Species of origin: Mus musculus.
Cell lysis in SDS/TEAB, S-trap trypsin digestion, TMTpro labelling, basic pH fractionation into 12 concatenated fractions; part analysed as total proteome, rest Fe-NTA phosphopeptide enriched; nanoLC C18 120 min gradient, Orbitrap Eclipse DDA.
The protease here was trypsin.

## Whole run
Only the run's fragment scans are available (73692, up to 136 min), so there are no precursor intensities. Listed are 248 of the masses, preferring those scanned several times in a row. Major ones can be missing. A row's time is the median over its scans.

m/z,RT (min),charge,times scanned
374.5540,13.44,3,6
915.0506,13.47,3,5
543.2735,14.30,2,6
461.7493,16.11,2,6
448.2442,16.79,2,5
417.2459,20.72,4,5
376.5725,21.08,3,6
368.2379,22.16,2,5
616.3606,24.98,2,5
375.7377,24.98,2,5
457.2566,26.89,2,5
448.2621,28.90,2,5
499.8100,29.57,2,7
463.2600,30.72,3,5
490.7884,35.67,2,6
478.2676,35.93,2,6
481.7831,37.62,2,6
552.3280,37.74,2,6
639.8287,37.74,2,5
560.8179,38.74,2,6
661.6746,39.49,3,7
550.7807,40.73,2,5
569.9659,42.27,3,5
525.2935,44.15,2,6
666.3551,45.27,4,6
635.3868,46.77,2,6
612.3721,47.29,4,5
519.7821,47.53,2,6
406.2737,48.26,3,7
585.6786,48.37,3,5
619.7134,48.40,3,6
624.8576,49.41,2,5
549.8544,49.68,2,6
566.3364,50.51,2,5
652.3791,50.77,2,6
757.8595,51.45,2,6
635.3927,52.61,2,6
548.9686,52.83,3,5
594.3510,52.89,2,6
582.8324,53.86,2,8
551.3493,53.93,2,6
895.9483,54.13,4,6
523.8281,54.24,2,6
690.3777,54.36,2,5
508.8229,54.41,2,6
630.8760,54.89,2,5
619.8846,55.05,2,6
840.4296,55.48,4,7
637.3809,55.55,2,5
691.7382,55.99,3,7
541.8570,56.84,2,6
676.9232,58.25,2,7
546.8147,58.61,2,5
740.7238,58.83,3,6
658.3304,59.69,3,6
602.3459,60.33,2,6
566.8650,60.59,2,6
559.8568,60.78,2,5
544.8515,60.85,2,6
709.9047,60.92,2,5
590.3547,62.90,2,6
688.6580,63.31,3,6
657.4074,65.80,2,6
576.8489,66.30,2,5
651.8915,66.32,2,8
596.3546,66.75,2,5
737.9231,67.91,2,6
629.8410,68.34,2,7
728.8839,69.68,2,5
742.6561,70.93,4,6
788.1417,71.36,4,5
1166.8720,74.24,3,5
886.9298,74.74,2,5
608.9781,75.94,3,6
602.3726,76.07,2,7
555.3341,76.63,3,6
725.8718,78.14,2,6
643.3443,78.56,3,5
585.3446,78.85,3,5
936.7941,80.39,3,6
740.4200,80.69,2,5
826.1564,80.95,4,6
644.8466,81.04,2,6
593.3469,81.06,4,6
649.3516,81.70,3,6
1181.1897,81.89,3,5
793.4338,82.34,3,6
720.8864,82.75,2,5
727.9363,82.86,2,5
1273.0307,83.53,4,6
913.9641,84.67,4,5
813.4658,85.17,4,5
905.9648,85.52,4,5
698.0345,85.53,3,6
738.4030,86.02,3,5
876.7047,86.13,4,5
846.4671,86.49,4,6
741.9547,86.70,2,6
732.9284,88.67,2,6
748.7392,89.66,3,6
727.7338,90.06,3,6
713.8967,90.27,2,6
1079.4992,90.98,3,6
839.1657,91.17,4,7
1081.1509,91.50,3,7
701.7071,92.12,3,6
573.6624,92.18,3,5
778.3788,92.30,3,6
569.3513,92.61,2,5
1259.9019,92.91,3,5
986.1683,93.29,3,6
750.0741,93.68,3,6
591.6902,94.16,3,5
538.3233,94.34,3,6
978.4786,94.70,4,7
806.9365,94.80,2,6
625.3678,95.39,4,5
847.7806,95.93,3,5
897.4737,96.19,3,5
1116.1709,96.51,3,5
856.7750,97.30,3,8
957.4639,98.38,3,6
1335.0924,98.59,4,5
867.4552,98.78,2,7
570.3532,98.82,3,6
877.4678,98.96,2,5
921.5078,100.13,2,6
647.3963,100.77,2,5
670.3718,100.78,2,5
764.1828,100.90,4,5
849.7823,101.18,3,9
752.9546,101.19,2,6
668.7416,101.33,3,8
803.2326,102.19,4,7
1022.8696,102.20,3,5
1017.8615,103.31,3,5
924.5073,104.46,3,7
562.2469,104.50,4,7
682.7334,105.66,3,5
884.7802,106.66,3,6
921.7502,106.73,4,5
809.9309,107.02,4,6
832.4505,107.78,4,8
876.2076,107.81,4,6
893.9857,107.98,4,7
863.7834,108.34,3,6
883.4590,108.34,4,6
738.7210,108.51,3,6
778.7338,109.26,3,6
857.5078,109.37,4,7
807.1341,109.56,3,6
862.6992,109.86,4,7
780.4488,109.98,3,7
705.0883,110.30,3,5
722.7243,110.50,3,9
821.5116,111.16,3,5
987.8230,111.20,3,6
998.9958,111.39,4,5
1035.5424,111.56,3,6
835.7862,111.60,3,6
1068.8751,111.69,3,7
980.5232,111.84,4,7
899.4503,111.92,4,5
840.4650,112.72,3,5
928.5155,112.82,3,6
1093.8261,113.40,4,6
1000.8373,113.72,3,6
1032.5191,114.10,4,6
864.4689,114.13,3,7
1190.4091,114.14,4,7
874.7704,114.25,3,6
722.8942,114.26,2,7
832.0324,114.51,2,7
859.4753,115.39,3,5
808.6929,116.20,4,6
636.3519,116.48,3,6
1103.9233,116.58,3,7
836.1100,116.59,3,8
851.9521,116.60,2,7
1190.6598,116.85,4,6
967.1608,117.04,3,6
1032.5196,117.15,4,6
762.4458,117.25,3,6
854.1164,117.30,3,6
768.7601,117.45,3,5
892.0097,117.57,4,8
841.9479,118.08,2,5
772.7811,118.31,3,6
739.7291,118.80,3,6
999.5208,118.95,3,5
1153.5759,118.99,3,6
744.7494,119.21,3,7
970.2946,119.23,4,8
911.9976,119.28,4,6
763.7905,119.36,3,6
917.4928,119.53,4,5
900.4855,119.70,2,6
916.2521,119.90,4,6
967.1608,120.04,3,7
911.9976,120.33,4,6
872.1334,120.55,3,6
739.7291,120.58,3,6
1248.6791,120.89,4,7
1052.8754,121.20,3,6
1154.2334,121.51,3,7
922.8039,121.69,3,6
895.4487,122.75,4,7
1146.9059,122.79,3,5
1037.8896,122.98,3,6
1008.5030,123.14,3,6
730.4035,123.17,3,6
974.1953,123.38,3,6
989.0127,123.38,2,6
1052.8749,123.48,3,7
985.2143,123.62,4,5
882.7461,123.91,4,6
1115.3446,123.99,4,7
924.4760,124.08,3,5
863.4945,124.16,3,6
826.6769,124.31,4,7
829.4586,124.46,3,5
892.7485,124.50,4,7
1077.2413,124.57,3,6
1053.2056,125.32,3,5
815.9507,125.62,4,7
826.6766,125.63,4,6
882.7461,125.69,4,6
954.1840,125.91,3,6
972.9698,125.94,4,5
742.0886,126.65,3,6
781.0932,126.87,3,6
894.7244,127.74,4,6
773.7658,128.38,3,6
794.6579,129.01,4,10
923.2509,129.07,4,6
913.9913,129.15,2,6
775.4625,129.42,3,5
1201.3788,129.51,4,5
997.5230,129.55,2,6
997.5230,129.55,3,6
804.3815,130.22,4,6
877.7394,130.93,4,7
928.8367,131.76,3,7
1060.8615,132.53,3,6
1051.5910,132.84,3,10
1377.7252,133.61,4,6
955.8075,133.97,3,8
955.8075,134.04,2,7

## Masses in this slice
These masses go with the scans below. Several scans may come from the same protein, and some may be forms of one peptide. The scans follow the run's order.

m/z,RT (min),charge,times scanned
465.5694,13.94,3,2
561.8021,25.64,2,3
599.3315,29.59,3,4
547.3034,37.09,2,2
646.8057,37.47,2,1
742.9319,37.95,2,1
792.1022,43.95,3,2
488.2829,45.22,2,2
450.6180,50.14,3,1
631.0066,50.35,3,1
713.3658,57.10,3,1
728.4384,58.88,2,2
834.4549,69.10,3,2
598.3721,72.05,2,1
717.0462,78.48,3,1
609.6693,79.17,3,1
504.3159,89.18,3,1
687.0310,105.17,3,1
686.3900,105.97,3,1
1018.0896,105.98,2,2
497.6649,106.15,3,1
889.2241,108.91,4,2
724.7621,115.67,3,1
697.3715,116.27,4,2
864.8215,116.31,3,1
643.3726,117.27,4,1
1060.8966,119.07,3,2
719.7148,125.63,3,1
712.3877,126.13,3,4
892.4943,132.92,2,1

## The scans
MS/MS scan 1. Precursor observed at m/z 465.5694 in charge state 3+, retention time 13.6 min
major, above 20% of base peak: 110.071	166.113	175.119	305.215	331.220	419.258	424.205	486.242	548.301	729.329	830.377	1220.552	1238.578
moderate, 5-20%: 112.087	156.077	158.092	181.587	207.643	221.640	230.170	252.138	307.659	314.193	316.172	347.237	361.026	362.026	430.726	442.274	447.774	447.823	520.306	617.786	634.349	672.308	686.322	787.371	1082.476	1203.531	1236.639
Proposed sequence: (tmtpro)-NETGGEGDRR
ID confidence: 99%
Next best: none in contention
Protein: Signal-induced proliferation-associated 1-like protein 2 (Sipa1l2, Q80TE4)
Peak labels: {"112.087": "immonium R-NH3", "158.092": "y1-NH3", "166.113": "y2(2+)", "175.119": "y1", "252.138": "y4(2+)", "305.215": "intact tag", "314.193": "y2-NH3", "331.220": "y2", "419.258": "b1", "424.205": "y8(2+)", "486.242": "y4-NH3", "520.306": "a2", "548.301": "b2", "672.308": "y6-NH3", "729.329": "y7-NH3", "830.377": "y8-NH3"}

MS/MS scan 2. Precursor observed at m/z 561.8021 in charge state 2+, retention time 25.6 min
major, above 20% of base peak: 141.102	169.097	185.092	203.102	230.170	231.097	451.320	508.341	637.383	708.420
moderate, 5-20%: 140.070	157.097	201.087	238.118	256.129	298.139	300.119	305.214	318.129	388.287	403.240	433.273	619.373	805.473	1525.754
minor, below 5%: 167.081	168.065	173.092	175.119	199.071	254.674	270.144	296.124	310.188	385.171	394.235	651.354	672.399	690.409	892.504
Proposed sequence: TESPAEGK(tmtpro)
ID confidence: 99%
Next best: none in contention
Protein: Matrin-3 (Matr3, Q8K310)
Peak labels: {"141.102": "PA-CO internal", "157.097": "SP-CO internal", "167.081": "SP-H2O internal", "169.097": "PA internal", "173.092": "AE-CO internal", "185.092": "SP internal", "201.087": "AE internal", "203.102": "a2", "231.097": "b2", "238.118": "SPA-H2O internal", "256.129": "SPA internal", "298.139": "PAE internal", "300.119": "b3-H2O", "305.214": "intact tag", "318.129": "b3", "385.171": "ESPA internal", "394.235": "y5-H2O(2+)", "403.240": "y5(2+)", "451.320": "y1", "508.341": "y2", "619.373": "y3-H2O", "637.383": "y3", "690.409": "y4-H2O", "708.420": "y4", "805.473": "y5", "892.504": "y6"}

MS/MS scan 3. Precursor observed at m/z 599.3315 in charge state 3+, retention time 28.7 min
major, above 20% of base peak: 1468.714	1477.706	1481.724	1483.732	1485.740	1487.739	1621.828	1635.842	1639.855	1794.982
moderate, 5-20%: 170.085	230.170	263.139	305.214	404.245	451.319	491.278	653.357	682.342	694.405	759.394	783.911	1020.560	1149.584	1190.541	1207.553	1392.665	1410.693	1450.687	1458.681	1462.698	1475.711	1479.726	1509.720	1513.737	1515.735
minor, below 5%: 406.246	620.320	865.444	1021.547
Proposed sequence: (tmtpro)-GEERPTQNEK(tmtpro)
ID confidence: 90%
Next best: none in contention
Protein: Heterogeneous nuclear ribonucleoprotein M (Hnrnpm, Q9D0E1)
Peak labels: {"305.214": "intact tag", "451.319": "y1", "491.278": "b2", "620.320": "b3", "653.357": "y8(2+)", "694.405": "y3", "759.394": "b4-NH3", "1020.560": "y6"}

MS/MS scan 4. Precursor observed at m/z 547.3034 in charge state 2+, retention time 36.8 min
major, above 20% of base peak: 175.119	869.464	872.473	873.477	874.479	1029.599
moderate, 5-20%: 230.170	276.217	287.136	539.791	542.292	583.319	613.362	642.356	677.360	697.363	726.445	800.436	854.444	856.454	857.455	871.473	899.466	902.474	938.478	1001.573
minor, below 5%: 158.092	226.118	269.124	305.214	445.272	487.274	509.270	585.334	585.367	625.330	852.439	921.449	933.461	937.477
Proposed sequence: (tmtpro)-M(ox)GPAIER
ID confidence: 85%
Next best: another sequence or form (prob. 15%)
Protein: Heterogeneous nuclear ribonucleoprotein M (Hnrnpm, Q9D0E1) (or a close relative)
Peak labels: {"158.092": "y1-NH3", "175.119": "y1", "287.136": "y2-NH3", "305.214": "intact tag", "445.272": "b2-CH4SO", "509.270": "b2", "585.334": "y5", "613.362": "b4-CH4SO", "625.330": "y6-NH3", "642.356": "y6", "677.360": "b4", "726.445": "b5-CH4SO"}

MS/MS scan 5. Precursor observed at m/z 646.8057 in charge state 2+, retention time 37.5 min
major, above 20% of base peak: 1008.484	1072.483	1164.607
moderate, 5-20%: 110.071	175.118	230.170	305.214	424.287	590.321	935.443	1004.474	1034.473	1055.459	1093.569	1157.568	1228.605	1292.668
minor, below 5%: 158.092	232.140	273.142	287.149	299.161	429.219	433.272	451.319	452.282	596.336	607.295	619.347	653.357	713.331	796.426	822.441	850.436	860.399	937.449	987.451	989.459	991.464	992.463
Proposed sequence: (tmtpro)-FGSGM(ox)NM(ox)GR
ID confidence: 90%
Next best: none in contention
Protein: Heterogeneous nuclear ribonucleoprotein M (Hnrnpm, Q9D0E1)
Peak labels: {"158.092": "y1-NH3", "175.118": "y1", "232.140": "y2", "305.214": "intact tag", "424.287": "a1", "429.219": "y4-CH4SO", "452.282": "b1", "596.336": "b3", "653.357": "b4", "850.436": "b6-CH4SO"}

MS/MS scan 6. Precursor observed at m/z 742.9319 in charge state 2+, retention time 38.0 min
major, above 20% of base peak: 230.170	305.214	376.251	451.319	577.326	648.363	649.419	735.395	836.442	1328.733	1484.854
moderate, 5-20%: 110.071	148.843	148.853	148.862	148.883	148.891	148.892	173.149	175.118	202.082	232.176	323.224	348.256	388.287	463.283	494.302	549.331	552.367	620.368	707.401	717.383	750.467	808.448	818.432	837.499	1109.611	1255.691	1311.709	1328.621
Proposed sequence: (tmtpro)-ASNASTPTK(tmtpro)
ID confidence: 99%
Next best: none in contention
Protein: Cyclin-dependent kinase 13 (Cdk13, Q69ZA1)
Peak labels: {"202.082": "SN internal", "305.214": "intact tag", "348.256": "a1", "376.251": "b1", "451.319": "y1", "463.283": "b2", "549.331": "a3", "552.367": "y2", "577.326": "b3", "620.368": "a4", "648.363": "b4", "649.419": "y3", "707.401": "a5", "717.383": "b5-H2O", "735.395": "b5", "750.467": "y4", "808.448": "a6", "818.432": "b6-H2O", "836.442": "b6", "837.499": "y5", "1109.611": "y8", "1484.854": "precursor"}

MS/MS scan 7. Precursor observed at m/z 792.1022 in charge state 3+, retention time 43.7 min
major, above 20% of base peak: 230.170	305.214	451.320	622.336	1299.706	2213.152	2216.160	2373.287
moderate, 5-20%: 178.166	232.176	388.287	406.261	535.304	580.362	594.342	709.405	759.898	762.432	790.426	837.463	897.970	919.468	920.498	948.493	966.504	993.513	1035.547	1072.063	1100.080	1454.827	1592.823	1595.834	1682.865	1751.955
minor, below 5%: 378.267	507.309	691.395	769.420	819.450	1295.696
Proposed sequence: (tmtpro)-TESPAEGK(tmtpro)EQEEK(tmtpro)
ID confidence: 99%
Next best: none in contention
Protein: Matrin-3 (Matr3, Q8K310)
Peak labels: {"305.214": "intact tag", "378.267": "a1", "406.261": "b1", "451.320": "y1", "507.309": "a2", "535.304": "b2", "580.362": "y2", "594.342": "a3", "622.336": "b3", "691.395": "y3-H2O", "709.405": "y3", "762.432": "a5", "769.420": "b9(2+)", "790.426": "b5", "819.450": "y4-H2O", "837.463": "y4", "897.970": "b11(2+)", "919.468": "b6", "920.498": "y11(2+)", "948.493": "y5-H2O", "966.504": "y5"}

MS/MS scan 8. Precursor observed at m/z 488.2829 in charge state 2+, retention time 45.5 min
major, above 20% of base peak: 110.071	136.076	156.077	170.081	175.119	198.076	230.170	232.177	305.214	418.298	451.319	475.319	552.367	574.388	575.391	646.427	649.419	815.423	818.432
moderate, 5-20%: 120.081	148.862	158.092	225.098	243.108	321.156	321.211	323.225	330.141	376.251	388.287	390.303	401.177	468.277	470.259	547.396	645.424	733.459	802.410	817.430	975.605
Proposed sequence: (tmtpro)-LGVASSH as its M+1 isotope
ID confidence: 99%
Next best: none in contention
Protein: Proheparin-binding EGF-like growth factor (Hbegf, Q06186)
Peak labels: {"110.071": "immonium H", "156.077": "y1", "225.098": "y2-H2O", "243.108": "y2", "305.214": "intact tag", "330.141": "y3", "390.303": "a1", "401.177": "y4", "418.298": "b1", "475.319": "b2", "574.388": "b3", "575.391": "b3+i", "645.424": "b4", "646.427": "b4+i"}

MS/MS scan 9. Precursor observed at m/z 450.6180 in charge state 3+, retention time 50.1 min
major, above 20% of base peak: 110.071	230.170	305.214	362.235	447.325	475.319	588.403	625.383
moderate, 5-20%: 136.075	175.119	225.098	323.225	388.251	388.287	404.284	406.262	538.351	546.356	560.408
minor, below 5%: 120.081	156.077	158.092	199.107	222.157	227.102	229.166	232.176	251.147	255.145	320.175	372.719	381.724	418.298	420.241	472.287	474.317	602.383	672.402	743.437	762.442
Proposed sequence: (tmtpro)-GLLHSSK(tmtpro)
ID confidence: 99%
Next best: none in contention
Protein: Cell division cycle protein 23 homolog (Cdc23, Q8BGZ4) (or a close relative)
Peak labels: {"110.071": "immonium H", "225.098": "HS internal", "305.214": "intact tag", "362.235": "b1", "372.719": "y4-H2O(2+)", "381.724": "y4(2+)", "447.325": "a2", "475.319": "b2", "538.351": "y2", "560.408": "a3", "588.403": "b3", "625.383": "y3", "762.442": "y4"}

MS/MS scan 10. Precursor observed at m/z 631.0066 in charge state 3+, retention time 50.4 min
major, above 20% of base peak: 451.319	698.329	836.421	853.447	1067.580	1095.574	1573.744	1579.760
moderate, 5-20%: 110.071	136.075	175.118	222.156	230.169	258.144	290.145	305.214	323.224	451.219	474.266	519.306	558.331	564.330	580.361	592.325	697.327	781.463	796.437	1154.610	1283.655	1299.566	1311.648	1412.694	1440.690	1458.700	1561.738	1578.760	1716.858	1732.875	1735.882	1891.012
Proposed sequence: (tmtpro)-RGGYDLESEEK(tmtpro)
ID confidence: 90%
Next best: none in contention
Protein: Proheparin-binding EGF-like growth factor (Hbegf, Q06186)
Peak labels: {"136.075": "immonium Y", "305.214": "intact tag", "451.319": "y1", "558.331": "b3-NH3", "580.361": "y2", "796.437": "y4", "836.421": "b5-NH3", "853.447": "b5", "1067.580": "a7", "1095.574": "b7", "1283.655": "a9", "1311.648": "b9", "1412.694": "y10-H2O", "1440.690": "b10", "1891.012": "precursor"}

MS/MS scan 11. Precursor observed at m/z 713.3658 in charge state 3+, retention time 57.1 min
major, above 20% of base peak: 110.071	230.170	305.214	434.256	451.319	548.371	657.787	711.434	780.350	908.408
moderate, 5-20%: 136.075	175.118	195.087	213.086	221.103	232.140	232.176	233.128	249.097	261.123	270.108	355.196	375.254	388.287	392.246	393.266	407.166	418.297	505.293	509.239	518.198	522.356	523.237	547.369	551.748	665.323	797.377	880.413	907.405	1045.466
Proposed sequence: (tmtpro)-EAC(cam)DQHGPDIYPK(tmtpro)
ID confidence: 99%
Next best: none in contention
Protein: Oxygen-dependent coproporphyrinogen-III oxidase, mitochondrial (Cpox, P36552)
Peak labels: {"110.071": "immonium H", "136.075": "immonium Y", "195.087": "HG internal", "213.086": "PD internal", "233.128": "YP-CO internal", "261.123": "YP internal", "270.108": "GPD internal", "305.214": "intact tag", "407.166": "HGPD internal", "434.256": "b1", "451.319": "y1", "505.293": "b2", "523.237": "b6(2+)", "548.371": "y2", "551.748": "b7(2+)", "657.787": "b9(2+)", "665.323": "b3", "711.434": "y3", "780.350": "b4", "880.413": "a5", "908.408": "b5", "1045.466": "b6"}

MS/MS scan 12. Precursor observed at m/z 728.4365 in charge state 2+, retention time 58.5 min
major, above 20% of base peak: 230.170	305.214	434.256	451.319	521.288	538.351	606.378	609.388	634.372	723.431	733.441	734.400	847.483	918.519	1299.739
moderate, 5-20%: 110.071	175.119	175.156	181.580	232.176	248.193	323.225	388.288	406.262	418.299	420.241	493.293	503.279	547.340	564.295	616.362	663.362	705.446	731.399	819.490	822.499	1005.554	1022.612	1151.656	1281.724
Proposed sequence: (tmtpro)-ESIVNASK(tmtpro)
ID confidence: 99%
Next best: none in contention
Protein: Copine-8 (Cpne8, Q9DC53)
Peak labels: {"305.214": "intact tag", "406.262": "a1", "434.256": "b1", "451.319": "y1", "493.293": "a2", "503.279": "b2-H2O", "521.288": "b2", "538.351": "y2", "606.378": "a3", "609.388": "y3", "616.362": "b3-H2O", "634.372": "b3", "705.446": "a4", "723.431": "y4", "733.441": "b4", "819.490": "a5", "822.499": "y5", "847.483": "b5", "918.519": "b6", "1005.554": "b7", "1022.612": "y7"}

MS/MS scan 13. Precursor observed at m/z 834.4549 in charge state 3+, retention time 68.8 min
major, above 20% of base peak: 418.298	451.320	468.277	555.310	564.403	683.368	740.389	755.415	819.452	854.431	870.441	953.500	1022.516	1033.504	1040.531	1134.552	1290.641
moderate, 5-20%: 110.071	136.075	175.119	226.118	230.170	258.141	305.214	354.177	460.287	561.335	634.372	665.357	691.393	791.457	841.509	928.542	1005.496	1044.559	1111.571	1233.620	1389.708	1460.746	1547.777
Proposed sequence: (tmtpro)-ITN(deam)GQPQQTTGAASGGYIK(tmtpro)
ID confidence: 98%
Next best: none in contention
Protein: Synaptosomal-associated protein 23 (Snap23, O09044)
Peak labels: {"136.075": "immonium Y", "305.214": "intact tag", "354.177": "QPQ internal", "418.298": "b1", "451.320": "y1", "564.403": "y2", "634.372": "b3", "691.393": "b4", "791.457": "a5", "819.452": "b5", "841.509": "y5", "928.542": "y6", "1044.559": "b7"}

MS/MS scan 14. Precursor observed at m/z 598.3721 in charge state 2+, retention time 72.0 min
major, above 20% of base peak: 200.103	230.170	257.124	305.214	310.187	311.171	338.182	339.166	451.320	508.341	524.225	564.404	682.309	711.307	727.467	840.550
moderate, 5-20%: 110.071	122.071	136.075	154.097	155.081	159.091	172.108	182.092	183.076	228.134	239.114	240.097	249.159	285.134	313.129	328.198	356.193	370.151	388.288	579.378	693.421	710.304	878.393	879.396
Proposed sequence: QAGVIYLK(tmtpro)
ID confidence: 99%
Next best: none in contention
Protein: Importin-7 (Ipo7, Q9EPL8)
Peak labels: {"136.075": "immonium Y", "172.108": "a2", "182.092": "b2-H2O", "183.076": "b2-NH3", "200.103": "b2", "228.134": "AGV internal", "239.114": "b3-H2O", "240.097": "b3-NH3", "257.124": "b3", "305.214": "intact tag", "328.198": "a4", "338.182": "b4-H2O", "339.166": "b4-NH3", "356.193": "b4", "451.320": "y1", "564.404": "y2", "727.467": "y3", "840.550": "y4"}

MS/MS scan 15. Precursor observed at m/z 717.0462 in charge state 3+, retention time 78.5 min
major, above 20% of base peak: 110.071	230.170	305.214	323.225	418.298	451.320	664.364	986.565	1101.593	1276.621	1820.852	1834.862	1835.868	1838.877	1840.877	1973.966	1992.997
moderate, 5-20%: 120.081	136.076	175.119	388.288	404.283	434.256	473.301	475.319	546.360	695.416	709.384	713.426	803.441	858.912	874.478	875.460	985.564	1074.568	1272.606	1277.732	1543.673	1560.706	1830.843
Proposed sequence: (tmtpro)-AGLRSRESGAPSAGGWER as its M+1 isotope
ID confidence: 25%
Next best: (tmtpro)-ETENDDLTNVIQK(tmtpro), carrying a sodium ion in place of a proton (+21.982 Da) at an undetermined site (prob. 20%); another sequence or form (prob. 55%)
Peak labels, taking the likeliest candidate: {"175.119": "y1", "305.214": "intact tag", "473.301": "b6(2+)", "546.360": "b3", "1074.568": "precursor(2+)"}

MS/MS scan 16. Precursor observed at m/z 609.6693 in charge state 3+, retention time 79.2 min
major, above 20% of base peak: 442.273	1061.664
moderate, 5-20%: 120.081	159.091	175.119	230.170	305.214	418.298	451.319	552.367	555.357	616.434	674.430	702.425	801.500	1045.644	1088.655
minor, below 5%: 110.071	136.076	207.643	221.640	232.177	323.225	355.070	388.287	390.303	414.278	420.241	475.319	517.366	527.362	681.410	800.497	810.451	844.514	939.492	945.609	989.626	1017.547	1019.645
Proposed sequence: (tmtpro)-HLFWEEETK(tmtpro)
ID confidence: 99%
Next best: none in contention
Protein: Protein LTV1 homolog (Ltv1, Q6NSQ7)
Peak labels: {"110.071": "immonium H", "120.081": "immonium F", "159.091": "immonium W", "221.640": "b1(2+)", "305.214": "intact tag", "414.278": "a1", "442.273": "b1", "451.319": "y1", "527.362": "a2", "552.367": "y2", "555.357": "b2", "674.430": "a3", "681.410": "y3", "702.425": "b3", "810.451": "y4", "939.492": "y5", "1017.547": "b5"}

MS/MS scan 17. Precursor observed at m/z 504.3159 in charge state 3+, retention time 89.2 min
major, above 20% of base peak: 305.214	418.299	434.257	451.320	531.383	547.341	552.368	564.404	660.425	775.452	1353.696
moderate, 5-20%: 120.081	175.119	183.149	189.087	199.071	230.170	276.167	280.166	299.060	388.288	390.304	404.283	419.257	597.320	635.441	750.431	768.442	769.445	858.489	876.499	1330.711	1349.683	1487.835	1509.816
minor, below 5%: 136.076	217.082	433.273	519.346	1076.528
Proposed sequence: (tmtpro)-EILDTALK(tmtpro)
ID confidence: 99%
Next best: none in contention
Protein: Serine palmitoyltransferase 2 (Sptlc2, P97363)
Peak labels: {"189.087": "DT-CO internal", "199.071": "DT-H2O internal", "217.082": "DT internal", "305.214": "intact tag", "434.257": "b1", "451.320": "y1", "519.346": "a2", "547.341": "b2", "564.404": "y2", "635.441": "y3", "660.425": "b3", "775.452": "b4", "858.489": "b5-H2O", "876.499": "b5"}

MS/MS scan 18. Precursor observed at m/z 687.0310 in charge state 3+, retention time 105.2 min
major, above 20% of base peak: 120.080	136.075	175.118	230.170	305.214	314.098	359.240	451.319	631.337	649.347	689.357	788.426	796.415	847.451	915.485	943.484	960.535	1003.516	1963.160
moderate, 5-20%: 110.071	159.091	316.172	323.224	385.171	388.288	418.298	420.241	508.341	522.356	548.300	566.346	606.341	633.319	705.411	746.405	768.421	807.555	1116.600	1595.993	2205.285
Proposed sequence: (tmtpro)-DQTFFLSQVSQDALR
ID confidence: 99%
Next best: none in contention
Protein: Mitochondrial tRNA-specific 2-thiouridylase 1 (Trmu, Q9DAT5)
Peak labels: {"120.080": "immonium F", "175.118": "y1", "305.214": "intact tag", "359.240": "y3", "420.241": "b1", "548.300": "b2", "631.337": "b3-H2O", "649.347": "b3", "689.357": "y6", "768.421": "a4", "788.426": "y7", "796.415": "b4", "915.485": "a5", "943.484": "b5", "1003.516": "y9", "1116.600": "y10"}

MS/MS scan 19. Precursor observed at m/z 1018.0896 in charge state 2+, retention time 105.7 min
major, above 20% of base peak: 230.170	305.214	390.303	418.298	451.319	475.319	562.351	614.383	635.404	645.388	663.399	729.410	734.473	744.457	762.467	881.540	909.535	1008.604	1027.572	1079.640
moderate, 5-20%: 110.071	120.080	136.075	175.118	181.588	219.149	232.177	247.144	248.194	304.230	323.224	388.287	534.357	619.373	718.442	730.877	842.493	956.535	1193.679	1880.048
Proposed sequence: (tmtpro)-LGSTVFVANLDYK(tmtpro)
ID confidence: 99%
Next best: none in contention
Protein: Heterogeneous nuclear ribonucleoprotein M (Hnrnpm, Q9D0E1)
Peak labels: {"120.080": "immonium F", "136.075": "immonium Y", "219.149": "VF-CO internal", "247.144": "VF internal", "305.214": "intact tag", "390.303": "a1", "418.298": "b1", "451.319": "y1", "475.319": "b2", "534.357": "a3", "562.351": "b3", "614.383": "y2", "635.404": "a4", "645.388": "b4-H2O", "663.399": "b4", "729.410": "y3", "734.473": "a5", "744.457": "b5-H2O", "762.467": "b5", "842.493": "y4", "881.540": "a6", "909.535": "b6", "956.535": "y5", "1008.604": "b7", "1027.572": "y6", "1079.640": "b8", "1193.679": "b9"}

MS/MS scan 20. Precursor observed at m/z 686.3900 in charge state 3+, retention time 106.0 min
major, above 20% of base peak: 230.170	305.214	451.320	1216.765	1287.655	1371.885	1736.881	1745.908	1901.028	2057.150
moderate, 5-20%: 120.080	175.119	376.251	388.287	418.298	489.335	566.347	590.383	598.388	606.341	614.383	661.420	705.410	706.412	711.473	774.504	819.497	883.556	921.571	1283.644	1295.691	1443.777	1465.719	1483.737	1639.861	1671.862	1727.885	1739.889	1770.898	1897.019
Proposed sequence: (tmtpro)-LGSTVFVANLDYK(tmtpro), carrying a sodium ion in place of a proton (+21.982 Da) at an undetermined site
ID confidence: 30%
Next best: (tmtpro)-IARSSVGFSSFYK(tmtpro) (prob. 15%); another sequence or form (prob. 55%)
Protein: Heterogeneous nuclear ribonucleoprotein M (Hnrnpm, Q9D0E1), if the peptide is right
Peak labels, taking the likeliest candidate: {"120.080": "immonium F", "305.214": "intact tag", "418.298": "b1", "451.320": "y1", "614.383": "y2", "1295.691": "y8", "1443.777": "b11", "1639.861": "y12", "2057.150": "precursor"}

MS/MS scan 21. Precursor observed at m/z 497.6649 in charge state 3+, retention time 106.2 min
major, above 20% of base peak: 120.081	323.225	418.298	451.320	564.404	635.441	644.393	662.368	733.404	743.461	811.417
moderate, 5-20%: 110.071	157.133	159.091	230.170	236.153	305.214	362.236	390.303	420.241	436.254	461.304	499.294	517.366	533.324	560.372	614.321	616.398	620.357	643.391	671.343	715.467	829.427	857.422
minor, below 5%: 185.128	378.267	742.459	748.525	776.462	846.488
Proposed sequence: (tmtpro)-LPEVIALK(tmtpro)
ID confidence: 99%
Next best: none in contention
Protein: Serine palmitoyltransferase 2 (Sptlc2, P97363)
Peak labels: {"157.133": "IA-CO internal", "185.128": "IA internal", "305.214": "intact tag", "390.303": "a1", "418.298": "b1", "451.320": "y1", "564.404": "y2", "616.398": "a3", "635.441": "y3", "644.393": "b3", "715.467": "a4", "743.461": "b4", "748.525": "y4"}

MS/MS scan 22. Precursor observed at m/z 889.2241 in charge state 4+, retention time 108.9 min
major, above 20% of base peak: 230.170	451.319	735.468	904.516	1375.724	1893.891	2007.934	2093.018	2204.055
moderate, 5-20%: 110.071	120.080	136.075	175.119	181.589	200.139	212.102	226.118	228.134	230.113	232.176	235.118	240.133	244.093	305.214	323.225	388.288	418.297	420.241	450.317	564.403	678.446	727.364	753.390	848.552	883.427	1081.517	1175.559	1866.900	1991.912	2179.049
Proposed sequence: (tmtpro)-RITNDAREDEMEENLTQVGSILGNLK(tmtpro)
ID confidence: 90%
Next best: none in contention
Protein: Synaptosomal-associated protein 23 (Snap23, O09044)
Peak labels: {"200.139": "NL-CO internal", "212.102": "TQ-H2O internal", "228.134": "NL internal", "230.113": "TQ internal", "244.093": "EN internal", "305.214": "intact tag", "451.319": "y1", "564.403": "y2", "678.446": "y3", "735.468": "y4", "848.552": "y5", "904.516": "b5", "1175.559": "b17(2+)", "1375.724": "b9", "1893.891": "b13", "2007.934": "b14", "2204.055": "b16-H2O"}

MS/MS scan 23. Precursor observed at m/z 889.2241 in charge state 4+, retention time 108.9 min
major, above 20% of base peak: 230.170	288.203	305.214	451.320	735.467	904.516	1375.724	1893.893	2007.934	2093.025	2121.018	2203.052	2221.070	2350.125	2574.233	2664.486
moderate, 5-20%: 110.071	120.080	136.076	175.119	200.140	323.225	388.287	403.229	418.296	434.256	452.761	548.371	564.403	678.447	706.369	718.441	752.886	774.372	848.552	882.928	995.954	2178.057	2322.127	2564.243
The same precursor as scan 22 and at about the same time. Recurring here: scan 22's b9, b13, b14, y1, y2, y3, y4 and y5.
Proposed sequence: (tmtpro)-RITNDAREDEMEENLTQVGSILGNLK(tmtpro)
ID confidence: 98%
Next best: none in contention
Protein: Synaptosomal-associated protein 23 (Snap23, O09044)
Peak labels: {"305.214": "intact tag", "451.320": "y1", "452.761": "b5(2+)", "564.403": "y2", "678.447": "y3", "718.441": "y4-NH3", "735.467": "y4", "752.886": "b10(2+)", "848.552": "y5", "882.928": "b12(2+)", "904.516": "b5", "995.954": "b14-NH3(2+)", "1375.724": "b9", "1893.893": "b13", "2007.934": "b14", "2093.025": "a15", "2121.018": "b15", "2322.127": "a17", "2350.125": "b17"}

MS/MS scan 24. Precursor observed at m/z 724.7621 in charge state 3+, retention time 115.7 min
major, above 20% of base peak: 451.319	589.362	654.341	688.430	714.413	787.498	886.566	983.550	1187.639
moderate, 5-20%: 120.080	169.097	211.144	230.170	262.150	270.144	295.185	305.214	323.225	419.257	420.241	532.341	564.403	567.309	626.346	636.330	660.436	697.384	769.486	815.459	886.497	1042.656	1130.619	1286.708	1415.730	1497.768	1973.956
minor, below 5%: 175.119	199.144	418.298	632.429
Proposed sequence: (tmtpro)-NIGVVVVGFPATPIIESR
ID confidence: 99%
Next best: none in contention
Protein: Serine palmitoyltransferase 2 (Sptlc2, P97363)
Peak labels: {"120.080": "immonium F", "169.097": "PA internal", "175.119": "y1", "199.144": "VV internal", "211.144": "PI internal", "262.150": "y2", "270.144": "PAT internal", "305.214": "intact tag", "419.257": "b1", "532.341": "b2", "589.362": "b3", "660.436": "a4", "688.430": "b4", "697.384": "y6-NH3", "714.413": "y6", "769.486": "b5-H2O", "787.498": "b5", "815.459": "y7", "886.497": "y8", "886.566": "b6", "983.550": "y9", "1042.656": "b8", "1130.619": "y10", "1187.639": "y11", "1286.708": "y12"}

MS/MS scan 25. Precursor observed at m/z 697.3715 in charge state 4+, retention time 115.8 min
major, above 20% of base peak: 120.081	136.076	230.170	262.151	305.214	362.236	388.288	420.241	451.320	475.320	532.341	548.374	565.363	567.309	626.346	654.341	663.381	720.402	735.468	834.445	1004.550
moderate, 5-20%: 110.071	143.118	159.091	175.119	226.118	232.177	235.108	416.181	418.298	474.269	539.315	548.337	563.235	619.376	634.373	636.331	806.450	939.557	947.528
Proposed sequence: (tmtpro)-GIGMGNLGPAGMGMEGIGFGINK(tmtpro)
ID confidence: 99%
Next best: none in contention
Protein: Heterogeneous nuclear ribonucleoprotein M (Hnrnpm, Q9D0E1)
Peak labels: {"120.081": "immonium F", "226.118": "GPA internal", "305.214": "intact tag", "362.236": "b1", "451.320": "y1", "475.320": "b2", "532.341": "b3", "548.337": "y2-NH3", "565.363": "y2", "663.381": "b4", "720.402": "b5", "735.468": "y4", "806.450": "a6", "834.445": "b6", "939.557": "y6", "947.528": "b7", "1004.550": "b8"}

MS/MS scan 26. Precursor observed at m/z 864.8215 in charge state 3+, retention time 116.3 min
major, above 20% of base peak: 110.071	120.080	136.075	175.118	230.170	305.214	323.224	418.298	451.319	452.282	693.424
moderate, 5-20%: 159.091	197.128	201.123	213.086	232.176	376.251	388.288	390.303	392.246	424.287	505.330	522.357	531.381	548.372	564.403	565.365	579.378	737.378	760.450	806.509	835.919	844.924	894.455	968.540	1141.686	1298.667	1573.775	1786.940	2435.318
Proposed sequence: (tmtpro)-FIQLLSDQSDQSVLIQK(tmtpro) plus a sodium ion in place of a proton (+21.982 Da), site not determined
ID confidence: 40%
Next best: another sequence or form (prob. 60%)
Protein: Importin-7 (Ipo7, Q9EPL8), if the peptide is right
Peak labels: {"120.080": "immonium F", "305.214": "intact tag", "424.287": "a1", "451.319": "y1", "452.282": "b1", "565.365": "b2", "579.378": "y2", "693.424": "b3", "806.509": "b4", "1786.940": "y13"}

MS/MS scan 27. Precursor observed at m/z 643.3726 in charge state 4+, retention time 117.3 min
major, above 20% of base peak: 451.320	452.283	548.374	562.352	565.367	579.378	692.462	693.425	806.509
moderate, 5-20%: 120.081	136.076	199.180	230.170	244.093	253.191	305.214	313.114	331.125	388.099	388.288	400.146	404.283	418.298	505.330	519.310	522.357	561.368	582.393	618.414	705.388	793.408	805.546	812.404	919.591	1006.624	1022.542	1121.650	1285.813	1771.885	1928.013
Proposed sequence: (tmtpro)-FIQLLSDQSDQSVLIQK(tmtpro)
ID confidence: 99%
Next best: none in contention
Protein: Importin-7 (Ipo7, Q9EPL8)
Peak labels: {"120.081": "immonium F", "244.093": "DQ internal", "305.214": "intact tag", "313.114": "SDQ-H2O internal", "331.125": "SDQ internal", "451.320": "y1", "452.283": "b1", "561.368": "y2-H2O", "562.352": "y2-NH3", "565.367": "b2", "579.378": "y2", "692.462": "y3", "693.425": "b3", "805.546": "y4", "806.509": "b4", "919.591": "b5", "1006.624": "b6", "1121.650": "b7"}

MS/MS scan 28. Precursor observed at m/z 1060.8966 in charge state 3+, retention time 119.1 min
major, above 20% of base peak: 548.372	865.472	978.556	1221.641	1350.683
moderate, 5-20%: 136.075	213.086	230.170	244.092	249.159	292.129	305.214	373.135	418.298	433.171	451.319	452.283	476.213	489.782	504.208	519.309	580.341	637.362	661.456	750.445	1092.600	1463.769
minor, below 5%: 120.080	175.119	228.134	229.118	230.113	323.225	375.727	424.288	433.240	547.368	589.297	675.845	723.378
Proposed sequence: (tmtpro)-FQGLDLNEELYLGGYPDYGAIPK(tmtpro)
ID confidence: 99%
Next best: none in contention
Protein: Basement membrane-specific heparan sulfate proteoglycan core protein (Hspg2, Q05793)
Peak labels: {"120.080": "immonium F", "136.075": "immonium Y", "213.086": "PD internal", "228.134": "LN internal", "229.118": "LD internal", "244.092": "NE internal", "292.129": "YGA internal", "305.214": "intact tag", "373.135": "NEE internal", "424.288": "a1", "433.171": "GYPD internal", "451.319": "y1", "452.283": "b1", "504.208": "PDYGA internal", "548.372": "y2", "580.341": "b2", "637.362": "b3", "661.456": "y3", "750.445": "b4", "865.472": "b5", "978.556": "b6", "1092.600": "b7", "1221.641": "b8", "1350.683": "b9", "1463.769": "b10"}

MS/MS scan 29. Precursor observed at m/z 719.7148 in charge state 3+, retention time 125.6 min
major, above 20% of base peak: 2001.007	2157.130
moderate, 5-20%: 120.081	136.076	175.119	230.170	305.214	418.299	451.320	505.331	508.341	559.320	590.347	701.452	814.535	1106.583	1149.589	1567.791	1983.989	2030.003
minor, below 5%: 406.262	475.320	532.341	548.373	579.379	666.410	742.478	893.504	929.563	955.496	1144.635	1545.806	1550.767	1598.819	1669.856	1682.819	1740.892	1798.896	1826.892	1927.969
Proposed sequence: (tmtpro)-GIDQC(cam)IPLFVEAALER + a sodium ion in place of a proton (+21.982 Da) (site open)
ID confidence: 40%
Next best: another sequence or form (prob. 60%)
Protein: Importin-7 (Ipo7, Q9EPL8), if the peptide is right
Peak labels: {"120.081": "immonium F", "175.119": "y1", "305.214": "intact tag", "475.320": "b2", "559.320": "y5", "1144.635": "y10", "1545.806": "y13", "1598.819": "b11", "1669.856": "b12", "1682.819": "y14", "1740.892": "b13", "2157.130": "precursor"}

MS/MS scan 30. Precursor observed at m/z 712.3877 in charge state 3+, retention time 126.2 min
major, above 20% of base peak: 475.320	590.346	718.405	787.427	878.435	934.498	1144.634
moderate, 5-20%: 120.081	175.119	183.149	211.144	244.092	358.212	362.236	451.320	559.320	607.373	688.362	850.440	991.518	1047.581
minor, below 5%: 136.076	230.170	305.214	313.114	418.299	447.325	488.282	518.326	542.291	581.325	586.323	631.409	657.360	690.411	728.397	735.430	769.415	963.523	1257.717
Proposed sequence: (tmtpro)-GIDQC(cam)IPLFVEAALER
ID confidence: 99%
Next best: none in contention
Protein: Importin-7 (Ipo7, Q9EPL8)
Peak labels: {"120.081": "immonium F", "175.119": "y1", "183.149": "IP-CO internal", "211.144": "IP internal", "244.092": "DQ internal", "305.214": "intact tag", "358.212": "PLF internal", "362.236": "b1", "447.325": "a2", "475.320": "b2", "488.282": "y4", "542.291": "y5-NH3", "559.320": "y5", "586.323": "PLFVE internal", "590.346": "b3", "657.360": "PLFVEA internal", "688.362": "y6", "690.411": "a4", "718.405": "b4", "769.415": "y7-H2O", "787.427": "y7", "850.440": "a5", "878.435": "b5", "934.498": "y8", "963.523": "a6", "991.518": "b6", "1047.581": "y9", "1144.634": "y10", "1257.717": "y11"}

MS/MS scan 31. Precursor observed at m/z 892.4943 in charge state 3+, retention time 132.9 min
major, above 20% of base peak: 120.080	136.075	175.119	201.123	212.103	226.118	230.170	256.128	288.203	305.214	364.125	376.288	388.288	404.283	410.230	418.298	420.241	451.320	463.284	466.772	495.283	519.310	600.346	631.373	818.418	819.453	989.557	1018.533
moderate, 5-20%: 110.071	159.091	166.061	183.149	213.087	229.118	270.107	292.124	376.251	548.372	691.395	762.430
Proposed sequence: (tmtpro)-DLSAAGIGLLAAATQSLSMPASLGR
ID confidence: 90%
Next best: none in contention
Protein: Matrin-3 (Matr3, Q8K310)
Peak labels: {"175.119": "y1", "256.128": "PAS internal", "305.214": "intact tag", "420.241": "b1", "600.346": "y6", "691.395": "b4", "762.430": "b5", "818.418": "y8", "819.453": "b6", "989.557": "b8", "1018.533": "y10"}

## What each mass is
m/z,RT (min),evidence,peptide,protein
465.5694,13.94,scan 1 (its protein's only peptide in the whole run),(tmtpro)-NETGGEGDRR,Sipa1l2 (rests on one peptide)
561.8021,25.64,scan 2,TESPAEGK(tmtpro),Matr3
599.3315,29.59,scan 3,(tmtpro)-GEERPTQNEK(tmtpro),Hnrnpm
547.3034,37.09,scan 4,(tmtpro)-M(ox)GPAIER,Hnrnpm (or a close relative)
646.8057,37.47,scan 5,(tmtpro)-FGSGM(ox)NM(ox)GR,Hnrnpm
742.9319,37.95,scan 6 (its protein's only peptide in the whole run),(tmtpro)-ASNASTPTK(tmtpro),Cdk13 (rests on one peptide)
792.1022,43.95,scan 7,(tmtpro)-TESPAEGK(tmtpro)EQEEK(tmtpro),Matr3
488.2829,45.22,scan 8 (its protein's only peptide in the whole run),(tmtpro)-LGVASSH as its M+1 isotope,Hbegf (rests on one peptide)
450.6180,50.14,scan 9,(tmtpro)-GLLHSSK(tmtpro),Cdc23 (or a close relative)
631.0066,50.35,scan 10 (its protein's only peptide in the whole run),(tmtpro)-RGGYDLESEEK(tmtpro),Hbegf (rests on one peptide)
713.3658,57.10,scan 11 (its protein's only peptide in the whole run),(tmtpro)-EAC(cam)DQHGPDIYPK(tmtpro),Cpox (rests on one peptide)
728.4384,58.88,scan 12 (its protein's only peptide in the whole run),(tmtpro)-ESIVNASK(tmtpro),Cpne8 (rests on one peptide)
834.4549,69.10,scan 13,(tmtpro)-ITN(deam)GQPQQTTGAASGGYIK(tmtpro),Snap23
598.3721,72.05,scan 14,QAGVIYLK(tmtpro),Ipo7
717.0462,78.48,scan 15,(tmtpro)-AGLRSRESGAPSAGGWER as its M+1 isotope (only a guess),-
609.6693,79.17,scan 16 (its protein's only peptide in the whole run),(tmtpro)-HLFWEEETK(tmtpro),Ltv1 (rests on one peptide)
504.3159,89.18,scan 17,(tmtpro)-EILDTALK(tmtpro),Sptlc2
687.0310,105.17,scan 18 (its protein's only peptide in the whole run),(tmtpro)-DQTFFLSQVSQDALR,Trmu (rests on one peptide)
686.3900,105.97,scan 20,(tmtpro)-LGSTVFVANLDYK(tmtpro) with a sodium ion in place of a proton (+21.982 Da); the site is not settled (only a guess),"Hnrnpm, if the peptide is right"
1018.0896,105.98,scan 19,(tmtpro)-LGSTVFVANLDYK(tmtpro),Hnrnpm
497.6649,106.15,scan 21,(tmtpro)-LPEVIALK(tmtpro),Sptlc2
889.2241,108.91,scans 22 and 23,(tmtpro)-RITNDAREDEMEENLTQVGSILGNLK(tmtpro),Snap23
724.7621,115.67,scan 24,(tmtpro)-NIGVVVVGFPATPIIESR,Sptlc2
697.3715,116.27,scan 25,(tmtpro)-GIGMGNLGPAGMGMEGIGFGINK(tmtpro),Hnrnpm
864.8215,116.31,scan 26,"(tmtpro)-FIQLLSDQSDQSVLIQK(tmtpro) and a sodium ion in place of a proton (+21.982 Da), position not fixed by the fragments (only a guess)","Ipo7, if the peptide is right"
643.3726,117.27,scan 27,(tmtpro)-FIQLLSDQSDQSVLIQK(tmtpro),Ipo7
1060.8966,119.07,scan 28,(tmtpro)-FQGLDLNEELYLGGYPDYGAIPK(tmtpro),Hspg2
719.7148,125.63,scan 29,(tmtpro)-GIDQC(cam)IPLFVEAALER with a sodium ion in place of a proton (+21.982 Da) (unlocalised) (only a guess),"Ipo7, if the peptide is right"
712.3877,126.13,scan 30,(tmtpro)-GIDQC(cam)IPLFVEAALER,Ipo7
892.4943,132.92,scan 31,(tmtpro)-DLSAAGIGLLAAATQSLSMPASLGR,Matr3

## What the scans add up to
- Scans 2, 7 and 31: 3 peptides of Matrin-3 (Matr3, Q8K310). These scans cover residues 20-44 and 617-629 of its 846 residues.
- Scans 3, 4, 5, 19 and 25: 5 peptides of Heterogeneous nuclear ribonucleoprotein M (Hnrnpm, Q9D0E1). These scans cover residues 38-47, 201-213, 322-344, 362-370 and 517-523 of its 729 residues. 1 of the peptides could also come from a close relative. Scan 20 may belong here too.
- Scans 8 and 10: 2 peptides of Proheparin-binding EGF-like growth factor (Hbegf, Q06186). These scans cover residues 189-199 and 202-208 of its 208 residues.
- Scans 13, 22 and 23: 2 peptides of Synaptosomal-associated protein 23 (Snap23, O09044). These scans cover residues 122-166 of its 210 residues.
- Scans 14, 27 and 30: 3 peptides of Importin-7 (Ipo7, Q9EPL8). These scans cover residues 54-61, 185-201 and 753-768 of its 1038 residues. Scans 26 and 29 may belong here too.
- Scans 17, 21 and 24: 3 peptides of Serine palmitoyltransferase 2 (Sptlc2, P97363). These scans cover residues 325-332, 488-505 and 517-524 of its 560 residues.